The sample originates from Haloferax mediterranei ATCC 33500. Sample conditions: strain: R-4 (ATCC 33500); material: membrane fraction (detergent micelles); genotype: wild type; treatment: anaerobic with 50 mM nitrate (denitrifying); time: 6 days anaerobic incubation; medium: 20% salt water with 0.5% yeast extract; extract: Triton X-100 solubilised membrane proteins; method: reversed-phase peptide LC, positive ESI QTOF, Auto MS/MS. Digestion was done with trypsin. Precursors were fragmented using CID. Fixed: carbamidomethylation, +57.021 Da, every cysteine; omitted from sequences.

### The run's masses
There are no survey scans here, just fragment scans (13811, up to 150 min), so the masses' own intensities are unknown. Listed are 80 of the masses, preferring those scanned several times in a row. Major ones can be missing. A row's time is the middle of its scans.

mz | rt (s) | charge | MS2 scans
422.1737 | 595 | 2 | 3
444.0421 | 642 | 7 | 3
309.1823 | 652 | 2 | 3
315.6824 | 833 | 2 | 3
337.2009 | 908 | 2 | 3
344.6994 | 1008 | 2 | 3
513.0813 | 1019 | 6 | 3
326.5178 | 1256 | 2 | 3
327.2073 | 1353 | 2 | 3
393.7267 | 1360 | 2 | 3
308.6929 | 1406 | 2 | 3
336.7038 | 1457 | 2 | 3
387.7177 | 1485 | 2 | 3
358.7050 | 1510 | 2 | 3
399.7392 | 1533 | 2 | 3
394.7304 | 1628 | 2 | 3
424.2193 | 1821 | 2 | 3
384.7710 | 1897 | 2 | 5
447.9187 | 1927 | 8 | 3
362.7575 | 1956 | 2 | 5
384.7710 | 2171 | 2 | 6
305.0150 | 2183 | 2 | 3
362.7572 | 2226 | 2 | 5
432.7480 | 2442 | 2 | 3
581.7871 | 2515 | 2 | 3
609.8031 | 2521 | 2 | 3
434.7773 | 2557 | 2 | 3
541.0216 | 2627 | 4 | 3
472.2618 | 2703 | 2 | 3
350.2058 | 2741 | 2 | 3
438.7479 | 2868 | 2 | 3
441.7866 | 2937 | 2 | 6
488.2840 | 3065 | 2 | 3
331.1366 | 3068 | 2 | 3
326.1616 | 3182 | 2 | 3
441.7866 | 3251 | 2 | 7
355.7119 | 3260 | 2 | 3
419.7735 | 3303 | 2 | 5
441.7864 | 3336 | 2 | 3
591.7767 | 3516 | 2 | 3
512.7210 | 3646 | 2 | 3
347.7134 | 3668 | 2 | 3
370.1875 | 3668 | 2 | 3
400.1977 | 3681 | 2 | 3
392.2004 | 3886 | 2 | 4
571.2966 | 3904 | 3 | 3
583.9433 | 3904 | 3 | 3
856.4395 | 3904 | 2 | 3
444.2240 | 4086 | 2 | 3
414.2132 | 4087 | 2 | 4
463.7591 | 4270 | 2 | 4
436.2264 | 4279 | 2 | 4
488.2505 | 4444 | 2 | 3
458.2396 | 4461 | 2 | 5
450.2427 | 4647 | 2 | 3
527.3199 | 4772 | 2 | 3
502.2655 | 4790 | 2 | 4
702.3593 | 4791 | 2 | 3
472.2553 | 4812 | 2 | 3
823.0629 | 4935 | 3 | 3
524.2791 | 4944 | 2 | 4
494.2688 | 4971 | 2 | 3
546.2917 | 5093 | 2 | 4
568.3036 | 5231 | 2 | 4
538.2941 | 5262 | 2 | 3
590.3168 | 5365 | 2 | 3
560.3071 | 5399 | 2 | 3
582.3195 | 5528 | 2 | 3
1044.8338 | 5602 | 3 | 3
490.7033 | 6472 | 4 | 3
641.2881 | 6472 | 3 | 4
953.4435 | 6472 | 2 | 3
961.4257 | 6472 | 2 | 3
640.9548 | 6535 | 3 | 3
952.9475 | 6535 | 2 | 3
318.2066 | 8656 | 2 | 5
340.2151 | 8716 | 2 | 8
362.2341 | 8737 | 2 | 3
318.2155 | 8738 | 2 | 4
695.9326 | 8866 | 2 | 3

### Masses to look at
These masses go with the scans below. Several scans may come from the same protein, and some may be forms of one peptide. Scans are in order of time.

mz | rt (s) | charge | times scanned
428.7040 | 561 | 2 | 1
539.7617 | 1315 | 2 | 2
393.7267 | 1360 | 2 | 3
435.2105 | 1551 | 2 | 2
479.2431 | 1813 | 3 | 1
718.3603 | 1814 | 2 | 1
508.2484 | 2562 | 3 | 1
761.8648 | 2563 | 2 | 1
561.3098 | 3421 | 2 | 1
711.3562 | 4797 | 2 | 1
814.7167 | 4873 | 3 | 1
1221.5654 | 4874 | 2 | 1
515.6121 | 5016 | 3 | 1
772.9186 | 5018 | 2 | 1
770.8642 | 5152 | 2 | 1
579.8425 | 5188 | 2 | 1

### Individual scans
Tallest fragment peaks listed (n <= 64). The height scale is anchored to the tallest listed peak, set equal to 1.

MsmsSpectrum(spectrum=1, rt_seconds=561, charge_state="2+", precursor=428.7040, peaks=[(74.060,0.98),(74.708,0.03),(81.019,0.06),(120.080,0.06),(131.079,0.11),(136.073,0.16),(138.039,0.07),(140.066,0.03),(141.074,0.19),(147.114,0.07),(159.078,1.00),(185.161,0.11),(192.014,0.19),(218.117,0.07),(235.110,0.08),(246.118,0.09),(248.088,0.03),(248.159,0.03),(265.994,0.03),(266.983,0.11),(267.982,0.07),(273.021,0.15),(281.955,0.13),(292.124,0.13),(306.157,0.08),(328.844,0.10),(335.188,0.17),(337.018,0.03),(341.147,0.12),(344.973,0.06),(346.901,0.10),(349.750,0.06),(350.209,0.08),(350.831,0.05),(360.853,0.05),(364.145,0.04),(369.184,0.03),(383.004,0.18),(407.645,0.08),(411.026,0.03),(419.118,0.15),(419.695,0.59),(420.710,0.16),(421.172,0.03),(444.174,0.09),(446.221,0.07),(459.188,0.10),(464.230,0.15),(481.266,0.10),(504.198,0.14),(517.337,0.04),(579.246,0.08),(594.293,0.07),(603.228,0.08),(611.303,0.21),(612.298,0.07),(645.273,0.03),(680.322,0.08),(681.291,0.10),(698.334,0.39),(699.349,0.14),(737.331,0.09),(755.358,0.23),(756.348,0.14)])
ID: TGSFESTK
Certainty: 99%
Peaks accounted for: y1 at 147.114, y2 at 248.159, y3 at 335.188, y4 at 464.230, y5 at 611.303, y5++ at 306.157, y6 at 698.334, y7 at 755.358, b2 at 159.078, y4-H2O at 446.221, y6-H2O at 680.322, y7-H2O++ at 369.184, a1 at 74.060, a3 at 218.117, precursor-H2O++ at 419.695, internal-SF at 235.110, internal-GSFE at 421.172, immonium F at 120.080

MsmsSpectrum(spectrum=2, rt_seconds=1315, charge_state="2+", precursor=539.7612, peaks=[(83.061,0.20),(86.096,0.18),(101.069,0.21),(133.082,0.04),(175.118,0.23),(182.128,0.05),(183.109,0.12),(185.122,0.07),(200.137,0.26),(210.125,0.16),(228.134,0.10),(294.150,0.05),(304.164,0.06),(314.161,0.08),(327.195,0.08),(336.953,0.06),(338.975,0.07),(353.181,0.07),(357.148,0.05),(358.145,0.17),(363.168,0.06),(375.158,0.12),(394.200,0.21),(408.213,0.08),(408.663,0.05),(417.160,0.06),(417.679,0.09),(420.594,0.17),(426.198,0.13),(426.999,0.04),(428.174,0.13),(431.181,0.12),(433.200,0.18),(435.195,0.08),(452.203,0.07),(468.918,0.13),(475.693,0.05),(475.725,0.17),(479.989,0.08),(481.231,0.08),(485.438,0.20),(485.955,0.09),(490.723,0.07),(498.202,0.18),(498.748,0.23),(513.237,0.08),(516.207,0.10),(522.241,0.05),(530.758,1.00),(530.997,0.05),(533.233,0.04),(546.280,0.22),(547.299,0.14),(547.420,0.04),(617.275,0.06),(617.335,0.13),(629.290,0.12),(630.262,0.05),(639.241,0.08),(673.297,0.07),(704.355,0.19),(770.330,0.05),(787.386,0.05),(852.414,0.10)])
ID: QVM[+15.9949]SALEER
Certainty: 99%
Peaks accounted for: y1 at 175.118, y2 at 304.164, y3 at 433.200, y4 at 546.280, y5 at 617.335, y6 at 704.355, y7++ at 426.198, y8++ at 475.725, b2 at 228.134, b5 at 533.233, y7-CH4SO at 787.386, y7-CH4SO++ at 394.200, y7-NH3++ at 417.679, b2-H2O at 210.125, b3-NH3 at 358.145, b5-NH3 at 516.207, b6-NH3 at 629.290, a1 at 101.069, a2 at 200.137, precursor-H2O++ at 530.758, immonium L/I at 86.096

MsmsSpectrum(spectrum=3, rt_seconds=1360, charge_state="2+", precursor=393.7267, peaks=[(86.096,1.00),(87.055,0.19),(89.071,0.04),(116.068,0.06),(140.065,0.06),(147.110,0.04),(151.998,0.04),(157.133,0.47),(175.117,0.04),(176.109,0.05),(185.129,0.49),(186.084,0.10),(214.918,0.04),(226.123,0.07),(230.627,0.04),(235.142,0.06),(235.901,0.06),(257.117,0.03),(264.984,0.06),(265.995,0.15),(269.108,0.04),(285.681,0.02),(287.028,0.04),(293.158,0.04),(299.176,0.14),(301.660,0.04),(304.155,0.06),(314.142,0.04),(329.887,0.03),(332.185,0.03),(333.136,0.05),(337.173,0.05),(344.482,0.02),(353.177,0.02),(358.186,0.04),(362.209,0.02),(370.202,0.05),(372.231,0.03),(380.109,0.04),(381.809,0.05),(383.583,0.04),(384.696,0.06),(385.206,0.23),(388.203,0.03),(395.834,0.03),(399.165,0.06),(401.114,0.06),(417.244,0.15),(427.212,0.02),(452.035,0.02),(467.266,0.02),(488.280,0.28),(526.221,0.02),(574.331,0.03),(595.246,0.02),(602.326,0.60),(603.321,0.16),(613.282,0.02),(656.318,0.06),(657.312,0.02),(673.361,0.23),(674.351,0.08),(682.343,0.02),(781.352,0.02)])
ID: LANALER
Certainty: 98%
Peaks accounted for: y1 at 175.117, y3 at 417.244, y4 at 488.280, y5 at 602.326, y6 at 673.361, b2 at 185.129, b3 at 299.176, b4 at 370.202, y5-NH3++ at 293.158, b4-NH3 at 353.177, a2 at 157.133, precursor-NH3++ at 385.206, immonium L/I at 86.096, immonium N at 87.055

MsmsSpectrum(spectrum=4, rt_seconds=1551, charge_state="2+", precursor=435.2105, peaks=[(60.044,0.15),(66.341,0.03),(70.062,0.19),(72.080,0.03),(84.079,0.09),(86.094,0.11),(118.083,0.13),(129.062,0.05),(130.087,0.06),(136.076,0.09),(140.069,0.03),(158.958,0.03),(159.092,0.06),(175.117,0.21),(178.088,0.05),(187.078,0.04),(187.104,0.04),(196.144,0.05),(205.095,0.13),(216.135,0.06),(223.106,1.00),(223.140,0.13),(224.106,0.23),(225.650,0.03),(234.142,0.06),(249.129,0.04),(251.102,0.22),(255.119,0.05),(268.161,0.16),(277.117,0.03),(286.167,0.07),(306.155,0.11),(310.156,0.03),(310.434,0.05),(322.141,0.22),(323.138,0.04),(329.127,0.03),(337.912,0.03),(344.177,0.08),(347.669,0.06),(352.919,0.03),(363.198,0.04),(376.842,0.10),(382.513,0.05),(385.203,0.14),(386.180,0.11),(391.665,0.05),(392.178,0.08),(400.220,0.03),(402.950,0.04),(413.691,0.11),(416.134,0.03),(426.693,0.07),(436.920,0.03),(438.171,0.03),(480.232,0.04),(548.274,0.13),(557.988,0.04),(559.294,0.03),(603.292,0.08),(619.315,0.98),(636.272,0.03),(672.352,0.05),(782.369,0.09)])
ID: SYAWQSK
Certainty: 85%
Peaks accounted for: y2 at 234.142, y4 at 548.274, y5 at 619.315, y5++ at 310.156, y6 at 782.369, b2 at 251.102, b3 at 322.141, b5 at 636.272, y1-NH3 at 130.087, y2-H2O at 216.135, a1 at 60.044, a2 at 223.106, precursor-NH3++ at 426.693, internal-AWQ at 386.180, immonium K-NH3 at 84.079, immonium Y at 136.076, immonium W at 159.092

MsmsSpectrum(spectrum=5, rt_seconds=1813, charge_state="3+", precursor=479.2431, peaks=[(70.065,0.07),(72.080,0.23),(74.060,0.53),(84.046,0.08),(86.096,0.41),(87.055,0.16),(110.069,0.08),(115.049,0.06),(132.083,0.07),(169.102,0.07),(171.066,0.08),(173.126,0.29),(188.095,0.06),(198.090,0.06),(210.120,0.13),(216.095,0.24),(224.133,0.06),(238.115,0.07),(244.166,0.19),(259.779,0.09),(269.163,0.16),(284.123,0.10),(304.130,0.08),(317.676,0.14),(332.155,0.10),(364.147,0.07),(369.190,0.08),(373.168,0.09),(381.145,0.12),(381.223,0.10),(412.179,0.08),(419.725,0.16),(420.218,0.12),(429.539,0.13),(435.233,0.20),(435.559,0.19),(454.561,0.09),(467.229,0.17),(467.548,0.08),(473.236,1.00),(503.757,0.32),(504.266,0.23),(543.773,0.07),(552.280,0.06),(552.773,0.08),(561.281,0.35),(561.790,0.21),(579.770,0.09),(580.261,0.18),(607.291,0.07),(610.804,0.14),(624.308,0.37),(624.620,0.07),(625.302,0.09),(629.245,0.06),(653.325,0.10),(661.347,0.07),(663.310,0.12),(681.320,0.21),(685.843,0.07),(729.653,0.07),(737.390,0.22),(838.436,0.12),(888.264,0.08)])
ID: GGTVDPATLNEHPK
Certainty: 99%
Peaks accounted for: y1++ at 74.060, y2 at 244.166, y3 at 381.223, y5 at 624.308, y6 at 737.390, y7 at 838.436, y7++ at 419.725, y10++ at 561.281, y12++ at 661.347, b2 at 115.049, b3 at 216.095, y5-NH3 at 607.291, y10-H2O++ at 552.280, y10-NH3++ at 552.773, b3-H2O at 198.090, b5-H2O at 412.179, b7-H2O at 580.261, b8-H2O at 681.320, a2 at 87.055, precursor-H2O+++ at 473.236, internal-DPA at 284.123, internal-GTVD at 373.168, immonium P at 70.065, immonium V at 72.080, immonium L/I at 86.096, immonium H at 110.069

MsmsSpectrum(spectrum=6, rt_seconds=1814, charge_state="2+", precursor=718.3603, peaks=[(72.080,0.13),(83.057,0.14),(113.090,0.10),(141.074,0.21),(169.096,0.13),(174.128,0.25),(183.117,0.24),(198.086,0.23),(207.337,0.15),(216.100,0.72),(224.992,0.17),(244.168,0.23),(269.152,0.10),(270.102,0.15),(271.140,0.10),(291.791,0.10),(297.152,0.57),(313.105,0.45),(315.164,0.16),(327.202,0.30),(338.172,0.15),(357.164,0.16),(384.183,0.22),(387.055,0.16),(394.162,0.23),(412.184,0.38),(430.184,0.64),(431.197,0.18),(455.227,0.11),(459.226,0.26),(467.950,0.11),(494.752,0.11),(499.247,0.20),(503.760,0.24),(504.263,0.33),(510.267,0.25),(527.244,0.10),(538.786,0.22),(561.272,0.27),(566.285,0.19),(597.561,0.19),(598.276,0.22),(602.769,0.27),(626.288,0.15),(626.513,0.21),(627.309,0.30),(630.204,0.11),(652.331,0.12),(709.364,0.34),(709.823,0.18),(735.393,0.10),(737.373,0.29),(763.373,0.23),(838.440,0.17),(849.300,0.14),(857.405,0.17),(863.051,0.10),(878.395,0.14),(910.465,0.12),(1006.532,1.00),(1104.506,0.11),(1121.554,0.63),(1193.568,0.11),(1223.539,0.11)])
The same neutral mass as scan 5, at another charge and at about the same time. Shared peaks include scan 5's b3, y2, y7 and y10++.
ID: GGTVDPATLNEHPK
Certainty: 99%
Peaks accounted for: y2 at 244.168, y4 at 510.267, y7 at 838.440, y9 at 1006.532, y9++ at 503.760, y10 at 1121.554, y10++ at 561.272, b3 at 216.100, b4 at 315.164, b6 at 527.244, b7 at 598.276, y12-H2O++ at 652.331, b3-H2O at 198.086, b4-H2O at 297.152, b5-H2O at 412.184, a6 at 499.247, precursor-H2O++ at 709.364, immonium V at 72.080

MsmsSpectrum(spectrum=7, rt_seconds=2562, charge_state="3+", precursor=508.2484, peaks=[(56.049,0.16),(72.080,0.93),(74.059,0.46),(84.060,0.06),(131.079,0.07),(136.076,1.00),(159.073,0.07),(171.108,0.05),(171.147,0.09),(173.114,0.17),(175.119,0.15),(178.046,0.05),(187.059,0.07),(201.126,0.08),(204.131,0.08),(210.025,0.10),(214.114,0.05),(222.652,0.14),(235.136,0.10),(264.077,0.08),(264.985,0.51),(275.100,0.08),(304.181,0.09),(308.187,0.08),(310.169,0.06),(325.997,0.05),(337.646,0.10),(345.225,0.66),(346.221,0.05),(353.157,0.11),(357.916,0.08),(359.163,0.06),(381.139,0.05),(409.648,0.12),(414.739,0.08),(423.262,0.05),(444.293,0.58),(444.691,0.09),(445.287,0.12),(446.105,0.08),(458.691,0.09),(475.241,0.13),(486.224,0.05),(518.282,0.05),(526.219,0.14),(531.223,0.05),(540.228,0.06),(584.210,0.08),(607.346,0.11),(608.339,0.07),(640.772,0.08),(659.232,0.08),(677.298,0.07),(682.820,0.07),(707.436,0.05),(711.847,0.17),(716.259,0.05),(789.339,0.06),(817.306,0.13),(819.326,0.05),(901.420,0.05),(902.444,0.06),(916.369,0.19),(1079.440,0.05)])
ID: TGENHYDVYVVAR
Certainty: 95%
Peaks accounted for: y1 at 175.119, y3 at 345.225, y3++ at 173.114, y4 at 444.293, y4++ at 222.652, y5 at 607.346, y5++ at 304.181, y11++ at 682.820, b2 at 159.073, b7 at 817.306, b8 at 916.369, b8++ at 458.691, b9 at 1079.440, b9++ at 540.228, b9-H2O++ at 531.223, a1 at 74.059, immonium V at 72.080, immonium Y at 136.076

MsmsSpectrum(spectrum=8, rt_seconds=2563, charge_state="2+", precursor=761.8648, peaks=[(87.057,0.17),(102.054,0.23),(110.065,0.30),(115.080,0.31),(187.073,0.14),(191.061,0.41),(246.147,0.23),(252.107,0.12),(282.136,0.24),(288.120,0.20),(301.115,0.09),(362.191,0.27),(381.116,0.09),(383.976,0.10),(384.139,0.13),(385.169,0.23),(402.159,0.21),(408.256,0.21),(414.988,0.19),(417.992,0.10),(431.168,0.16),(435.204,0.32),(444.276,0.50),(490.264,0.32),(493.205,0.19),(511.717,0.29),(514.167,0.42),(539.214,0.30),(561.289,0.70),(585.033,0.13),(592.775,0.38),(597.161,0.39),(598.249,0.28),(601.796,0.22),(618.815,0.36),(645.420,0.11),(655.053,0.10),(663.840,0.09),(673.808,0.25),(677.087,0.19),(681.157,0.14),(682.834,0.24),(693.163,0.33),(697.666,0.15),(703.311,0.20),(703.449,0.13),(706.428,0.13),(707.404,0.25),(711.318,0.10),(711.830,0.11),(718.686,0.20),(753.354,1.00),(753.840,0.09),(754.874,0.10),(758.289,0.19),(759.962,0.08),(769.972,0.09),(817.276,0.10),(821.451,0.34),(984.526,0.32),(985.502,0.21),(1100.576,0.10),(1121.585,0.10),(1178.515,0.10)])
ID: TGENHYDVYVVAR
Certainty: 99%
Peaks accounted for: y6 at 706.428, y7 at 821.451, y8 at 984.526, y9 at 1121.585, y9++ at 561.289, y11++ at 682.834, b3 at 288.120, b4 at 402.159, b5 at 539.214, b10 at 1178.515, precursor-NH3++ at 753.354, internal-GEN at 301.115, immonium N at 87.057, immonium E at 102.054

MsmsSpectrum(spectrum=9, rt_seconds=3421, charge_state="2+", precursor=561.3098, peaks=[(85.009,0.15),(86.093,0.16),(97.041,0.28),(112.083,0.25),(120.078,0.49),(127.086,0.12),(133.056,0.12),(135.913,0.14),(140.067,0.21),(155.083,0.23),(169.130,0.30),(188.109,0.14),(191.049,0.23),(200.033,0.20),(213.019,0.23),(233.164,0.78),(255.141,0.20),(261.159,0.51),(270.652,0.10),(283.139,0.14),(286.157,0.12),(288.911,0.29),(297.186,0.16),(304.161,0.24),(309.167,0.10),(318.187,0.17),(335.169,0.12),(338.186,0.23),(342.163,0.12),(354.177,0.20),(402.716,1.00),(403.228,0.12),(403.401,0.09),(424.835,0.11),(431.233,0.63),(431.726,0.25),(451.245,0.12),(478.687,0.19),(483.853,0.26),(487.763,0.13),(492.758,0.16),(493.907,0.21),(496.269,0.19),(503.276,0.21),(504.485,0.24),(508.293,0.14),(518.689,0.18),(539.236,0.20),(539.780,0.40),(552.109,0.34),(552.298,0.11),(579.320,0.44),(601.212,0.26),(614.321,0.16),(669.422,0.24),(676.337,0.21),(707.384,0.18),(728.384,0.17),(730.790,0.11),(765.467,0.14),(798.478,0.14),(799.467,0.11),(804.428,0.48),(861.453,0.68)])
ID: FLGPGAAGIYR
Certainty: 99%
Peaks accounted for: y2 at 338.186, y4 at 508.293, y5 at 579.320, y7 at 707.384, y8 at 804.428, y8++ at 402.716, y9 at 861.453, y9++ at 431.233, b2 at 261.159, b3 at 318.187, b7 at 614.321, a2 at 233.164, precursor-H2O++ at 552.298, internal-GPGA at 283.139, internal-PGAAG at 354.177, immonium F at 120.078

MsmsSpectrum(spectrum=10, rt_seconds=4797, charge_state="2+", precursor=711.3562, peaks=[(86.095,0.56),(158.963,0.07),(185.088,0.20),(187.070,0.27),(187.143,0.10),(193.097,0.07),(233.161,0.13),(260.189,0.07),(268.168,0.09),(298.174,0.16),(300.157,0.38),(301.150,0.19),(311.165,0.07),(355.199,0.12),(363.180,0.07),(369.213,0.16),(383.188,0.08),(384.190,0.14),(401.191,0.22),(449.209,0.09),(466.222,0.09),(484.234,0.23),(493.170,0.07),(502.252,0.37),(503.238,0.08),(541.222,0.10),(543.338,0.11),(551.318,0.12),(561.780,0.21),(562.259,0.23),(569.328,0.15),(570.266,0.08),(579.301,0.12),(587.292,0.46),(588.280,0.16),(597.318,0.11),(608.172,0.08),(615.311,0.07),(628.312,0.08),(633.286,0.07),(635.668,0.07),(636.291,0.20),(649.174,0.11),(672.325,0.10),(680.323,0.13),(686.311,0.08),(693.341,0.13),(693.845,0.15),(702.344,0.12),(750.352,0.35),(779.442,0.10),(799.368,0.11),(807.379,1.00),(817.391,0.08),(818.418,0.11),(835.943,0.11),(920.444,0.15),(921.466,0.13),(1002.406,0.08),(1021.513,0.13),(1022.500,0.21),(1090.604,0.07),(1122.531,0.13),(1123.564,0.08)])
ID: DALTTLGYPWER
Certainty: 99%
Peaks accounted for: y4 at 587.292, y5 at 750.352, y6 at 807.379, y7 at 920.444, y8 at 1021.513, y9++ at 561.780, b2 at 187.070, b3 at 300.157, b5 at 502.252, y4-NH3 at 570.266, b4-H2O at 383.188, b5-H2O at 484.234, b6-H2O at 597.318, precursor-H2O++ at 702.344, immonium L/I at 86.095

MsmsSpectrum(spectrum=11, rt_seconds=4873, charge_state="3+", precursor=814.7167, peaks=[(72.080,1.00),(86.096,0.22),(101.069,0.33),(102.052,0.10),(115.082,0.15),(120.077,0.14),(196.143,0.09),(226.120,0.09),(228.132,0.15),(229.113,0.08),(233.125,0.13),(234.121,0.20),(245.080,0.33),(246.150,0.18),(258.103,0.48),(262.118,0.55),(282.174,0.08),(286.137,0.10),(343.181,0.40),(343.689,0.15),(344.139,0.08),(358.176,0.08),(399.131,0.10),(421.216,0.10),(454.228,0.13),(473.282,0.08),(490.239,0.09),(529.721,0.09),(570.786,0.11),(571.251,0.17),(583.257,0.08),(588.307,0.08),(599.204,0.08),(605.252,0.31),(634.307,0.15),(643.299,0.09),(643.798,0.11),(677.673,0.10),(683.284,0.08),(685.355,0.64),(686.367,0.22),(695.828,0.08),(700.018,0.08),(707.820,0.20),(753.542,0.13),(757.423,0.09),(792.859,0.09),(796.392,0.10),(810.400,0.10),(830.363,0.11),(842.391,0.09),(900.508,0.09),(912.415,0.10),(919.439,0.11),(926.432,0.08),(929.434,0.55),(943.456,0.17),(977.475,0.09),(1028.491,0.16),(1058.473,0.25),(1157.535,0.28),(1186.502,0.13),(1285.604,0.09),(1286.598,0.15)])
ID: FNLDDPQIDVQEVDEPDLNAR
Certainty: 99%
Peaks accounted for: y4 at 473.282, y5 at 588.307, y6 at 685.355, y6++ at 343.181, y8 at 929.434, y9 at 1028.491, y11++ at 643.299, y16++ at 919.439, b2 at 262.118, b4 at 490.239, b5 at 605.252, b7 at 830.363, b8 at 943.456, b9 at 1058.473, b10 at 1157.535, b11 at 1285.604, y7-H2O at 796.392, y8-NH3 at 912.415, y11-H2O++ at 634.307, b3-NH3 at 358.176, b8-NH3 at 926.432, a2 at 234.121, internal-NL at 228.132, internal-DPQI at 454.228, immonium V at 72.080, immonium L/I at 86.096, immonium Q at 101.069, immonium F at 120.077, y11++ iso1 at 643.798

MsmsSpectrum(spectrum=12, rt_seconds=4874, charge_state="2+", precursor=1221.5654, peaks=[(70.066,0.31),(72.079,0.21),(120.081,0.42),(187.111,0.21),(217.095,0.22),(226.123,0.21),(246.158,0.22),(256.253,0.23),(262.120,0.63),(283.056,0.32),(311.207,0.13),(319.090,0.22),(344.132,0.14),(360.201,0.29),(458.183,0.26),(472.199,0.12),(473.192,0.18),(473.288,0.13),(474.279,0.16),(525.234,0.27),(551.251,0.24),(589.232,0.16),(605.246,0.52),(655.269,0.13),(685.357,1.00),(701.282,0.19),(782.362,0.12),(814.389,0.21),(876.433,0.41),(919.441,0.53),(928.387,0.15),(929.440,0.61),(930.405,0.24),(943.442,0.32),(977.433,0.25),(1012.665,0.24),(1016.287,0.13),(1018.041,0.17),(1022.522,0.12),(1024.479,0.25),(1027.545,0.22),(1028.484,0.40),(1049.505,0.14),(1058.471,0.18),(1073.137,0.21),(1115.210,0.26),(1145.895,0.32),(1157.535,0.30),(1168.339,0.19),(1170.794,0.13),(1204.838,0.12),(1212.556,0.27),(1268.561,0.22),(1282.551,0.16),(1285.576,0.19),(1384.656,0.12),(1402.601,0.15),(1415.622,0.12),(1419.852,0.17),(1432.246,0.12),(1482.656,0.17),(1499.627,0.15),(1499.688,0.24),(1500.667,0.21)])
Same neutral mass as scan 11, in a different charge state and at about the same time. Recurring here: that scan's b9, b10, b11, y4, y6, y8, y9 and y16++.
ID: FNLDDPQIDVQEVDEPDLNAR
Certainty: 99%
Peaks accounted for: y2 at 246.158, y3 at 360.201, y4 at 473.288, y6 at 685.357, y7 at 814.389, y8 at 929.440, y9 at 1028.484, y12 at 1384.656, y13 at 1499.688, y16++ at 919.441, b2 at 262.120, b5 at 605.246, b8 at 943.442, b9 at 1058.471, b10 at 1157.535, b11 at 1285.576, y13-NH3 at 1482.656, b4-NH3 at 473.192, b11-NH3 at 1268.561, precursor-H2O++ at 1212.556, internal-NLDD at 458.183, internal-DVQE at 472.199, immonium P at 70.066, immonium V at 72.079, immonium F at 120.081

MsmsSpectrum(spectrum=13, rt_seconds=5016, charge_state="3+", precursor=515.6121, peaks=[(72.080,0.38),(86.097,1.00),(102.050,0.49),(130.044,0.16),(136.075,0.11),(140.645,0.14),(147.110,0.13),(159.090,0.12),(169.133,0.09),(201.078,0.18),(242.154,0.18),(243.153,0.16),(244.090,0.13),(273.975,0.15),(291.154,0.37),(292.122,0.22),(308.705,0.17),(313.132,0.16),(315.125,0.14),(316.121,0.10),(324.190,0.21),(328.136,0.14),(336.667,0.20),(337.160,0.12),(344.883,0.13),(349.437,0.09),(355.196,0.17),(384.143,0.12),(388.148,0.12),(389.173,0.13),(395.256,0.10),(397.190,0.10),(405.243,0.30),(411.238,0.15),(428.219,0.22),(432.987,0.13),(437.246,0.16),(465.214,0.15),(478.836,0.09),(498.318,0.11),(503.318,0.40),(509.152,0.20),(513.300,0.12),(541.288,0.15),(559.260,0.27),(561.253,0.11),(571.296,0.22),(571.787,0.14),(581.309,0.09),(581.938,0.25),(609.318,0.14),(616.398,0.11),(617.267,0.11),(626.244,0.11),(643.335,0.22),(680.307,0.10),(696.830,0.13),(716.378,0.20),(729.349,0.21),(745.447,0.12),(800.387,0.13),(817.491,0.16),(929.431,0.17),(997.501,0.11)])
ID: IMDAGALGAEIVLSGK
Certainty: 90%
Peaks accounted for: y5 at 503.318, y6 at 616.398, y6++ at 308.705, y7 at 745.447, y15++ at 716.378, b6 at 559.260, b8 at 729.349, b9 at 800.387, b10 at 929.431, internal-DAG at 244.090, immonium V at 72.080, immonium L/I at 86.097

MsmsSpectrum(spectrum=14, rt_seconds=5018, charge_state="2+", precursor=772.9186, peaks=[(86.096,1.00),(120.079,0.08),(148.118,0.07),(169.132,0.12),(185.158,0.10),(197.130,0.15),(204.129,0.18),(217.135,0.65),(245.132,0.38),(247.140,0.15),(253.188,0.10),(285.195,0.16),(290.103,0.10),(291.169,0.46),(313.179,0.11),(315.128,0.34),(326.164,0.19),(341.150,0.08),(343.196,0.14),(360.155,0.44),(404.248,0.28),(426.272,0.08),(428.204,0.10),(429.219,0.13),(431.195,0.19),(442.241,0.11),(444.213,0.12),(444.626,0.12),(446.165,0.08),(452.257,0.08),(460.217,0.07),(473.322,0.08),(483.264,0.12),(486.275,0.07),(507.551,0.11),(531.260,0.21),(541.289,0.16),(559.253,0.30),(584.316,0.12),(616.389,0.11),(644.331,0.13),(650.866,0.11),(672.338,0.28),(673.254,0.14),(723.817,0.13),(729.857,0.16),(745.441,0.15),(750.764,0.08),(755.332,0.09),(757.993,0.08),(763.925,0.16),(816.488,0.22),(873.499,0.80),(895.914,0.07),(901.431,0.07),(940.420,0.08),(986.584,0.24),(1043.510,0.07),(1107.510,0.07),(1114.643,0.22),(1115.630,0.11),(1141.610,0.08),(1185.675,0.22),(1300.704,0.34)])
ID: IMDAGALGAEIVLSGK
Certainty: 99%
Peaks accounted for: y3 at 291.169, y4 at 404.248, y7 at 745.441, y8 at 816.488, y9 at 873.499, y10 at 986.584, y12 at 1114.643, y13 at 1185.675, y14 at 1300.704, y14++ at 650.866, b2 at 245.132, b3 at 360.155, b4 at 431.195, b6 at 559.253, b7 at 672.338, a2 at 217.135, a6 at 531.260, precursor-H2O++ at 763.925, internal-DAGA at 315.128, immonium L/I at 86.096

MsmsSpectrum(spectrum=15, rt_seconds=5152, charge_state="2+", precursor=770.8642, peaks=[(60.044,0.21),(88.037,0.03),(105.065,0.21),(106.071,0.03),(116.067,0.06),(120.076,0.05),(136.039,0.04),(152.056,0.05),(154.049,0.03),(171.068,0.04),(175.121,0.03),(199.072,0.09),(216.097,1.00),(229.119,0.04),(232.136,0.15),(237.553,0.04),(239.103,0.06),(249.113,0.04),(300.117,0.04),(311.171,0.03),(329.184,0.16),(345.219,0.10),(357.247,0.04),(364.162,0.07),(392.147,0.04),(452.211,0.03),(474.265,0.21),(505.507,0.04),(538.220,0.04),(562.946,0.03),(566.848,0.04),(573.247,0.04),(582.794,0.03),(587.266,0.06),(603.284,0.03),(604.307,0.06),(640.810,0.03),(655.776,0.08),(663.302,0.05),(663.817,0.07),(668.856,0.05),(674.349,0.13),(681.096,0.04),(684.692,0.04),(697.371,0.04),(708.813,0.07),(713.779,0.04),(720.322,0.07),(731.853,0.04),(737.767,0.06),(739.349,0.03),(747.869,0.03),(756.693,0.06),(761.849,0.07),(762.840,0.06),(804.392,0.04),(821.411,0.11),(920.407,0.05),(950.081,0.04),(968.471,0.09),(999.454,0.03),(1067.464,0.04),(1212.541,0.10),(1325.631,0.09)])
ID: SQIDEFFAEELGR
Certainty: 99%
Peaks accounted for: y1 at 175.121, y3 at 345.219, y4 at 474.265, y6 at 674.349, y7 at 821.411, y8 at 968.471, y10 at 1212.541, y11 at 1325.631, b2 at 216.097, b3 at 329.184, b5 at 573.247, b6 at 720.322, b9 at 1067.464, y7-NH3 at 804.392, b2-NH3 at 199.072, b3-H2O at 311.171, b8-H2O at 920.407, a1 at 60.044, precursor-H2O++ at 761.849, internal-ID at 229.119, internal-DEF at 392.147

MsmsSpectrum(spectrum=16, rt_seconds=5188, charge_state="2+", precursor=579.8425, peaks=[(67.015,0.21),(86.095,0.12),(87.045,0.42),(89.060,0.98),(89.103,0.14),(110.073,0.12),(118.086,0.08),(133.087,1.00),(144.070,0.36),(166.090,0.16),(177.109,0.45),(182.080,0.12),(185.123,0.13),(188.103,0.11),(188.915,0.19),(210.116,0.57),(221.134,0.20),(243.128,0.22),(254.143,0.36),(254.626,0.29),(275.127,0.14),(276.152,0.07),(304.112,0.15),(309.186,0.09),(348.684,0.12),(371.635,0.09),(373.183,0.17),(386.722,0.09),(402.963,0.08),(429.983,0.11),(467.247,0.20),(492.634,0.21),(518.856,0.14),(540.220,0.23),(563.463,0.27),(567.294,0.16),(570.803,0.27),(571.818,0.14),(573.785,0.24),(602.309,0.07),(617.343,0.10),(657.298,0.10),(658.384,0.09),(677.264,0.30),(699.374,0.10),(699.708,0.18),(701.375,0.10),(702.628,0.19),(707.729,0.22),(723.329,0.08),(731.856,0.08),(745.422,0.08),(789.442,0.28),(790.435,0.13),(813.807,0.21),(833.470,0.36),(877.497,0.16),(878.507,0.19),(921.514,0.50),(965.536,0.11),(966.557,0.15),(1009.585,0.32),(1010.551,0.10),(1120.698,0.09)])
ID: none found

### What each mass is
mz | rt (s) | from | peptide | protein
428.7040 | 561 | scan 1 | TGSFESTK | DUF7314 domain-containing protein (I3R2S1)
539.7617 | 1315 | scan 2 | QVM[+15.9949]SALEER | DUF7314 domain-containing protein (I3R2S1)
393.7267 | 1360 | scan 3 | LANALER | rps3P
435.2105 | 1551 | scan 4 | SYAWQSK | rpl37E
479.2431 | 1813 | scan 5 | GGTVDPATLNEHPK | cbaB
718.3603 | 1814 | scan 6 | GGTVDPATLNEHPK | cbaB
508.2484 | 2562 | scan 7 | TGENHYDVYVVAR | cbaB
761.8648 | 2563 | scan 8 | TGENHYDVYVVAR | cbaB
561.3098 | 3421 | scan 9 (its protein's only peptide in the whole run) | FLGPGAAGIYR | tp57 (rests on one peptide)
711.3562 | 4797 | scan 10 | DALTTLGYPWER | Metal-dependent carboxypeptidase (I3R1L0)
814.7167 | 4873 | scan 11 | FNLDDPQIDVQEVDEPDLNAR | rps3P
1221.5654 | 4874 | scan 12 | FNLDDPQIDVQEVDEPDLNAR | rps3P
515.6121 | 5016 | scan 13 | IMDAGALGAEIVLSGK | rps3P
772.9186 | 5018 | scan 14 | IMDAGALGAEIVLSGK | rps3P
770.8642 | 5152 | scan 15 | SQIDEFFAEELGR | rps3P
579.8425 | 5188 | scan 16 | unassigned | -

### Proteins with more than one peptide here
- Scans 1 and 2: 2 peptides of DUF7314 domain-containing protein (HFX_0809, I3R2S1). These scans cover residues 28-35 and 81-89 of its 93 residues.
- Scans 3, 11, 12, 13, 14 and 15: 4 peptides of Small ribosomal subunit protein uS3 (rps3P, I3R7Q3). These scans cover residues 15-27, 73-93, 99-105 and 120-135 of its 300 residues.
- Scans 5, 6, 7 and 8: 2 peptides of Cytochrome C oxidase subunit II (cbaB, I3R352). These scans cover residues 41-54 and 63-75 of its 182 residues.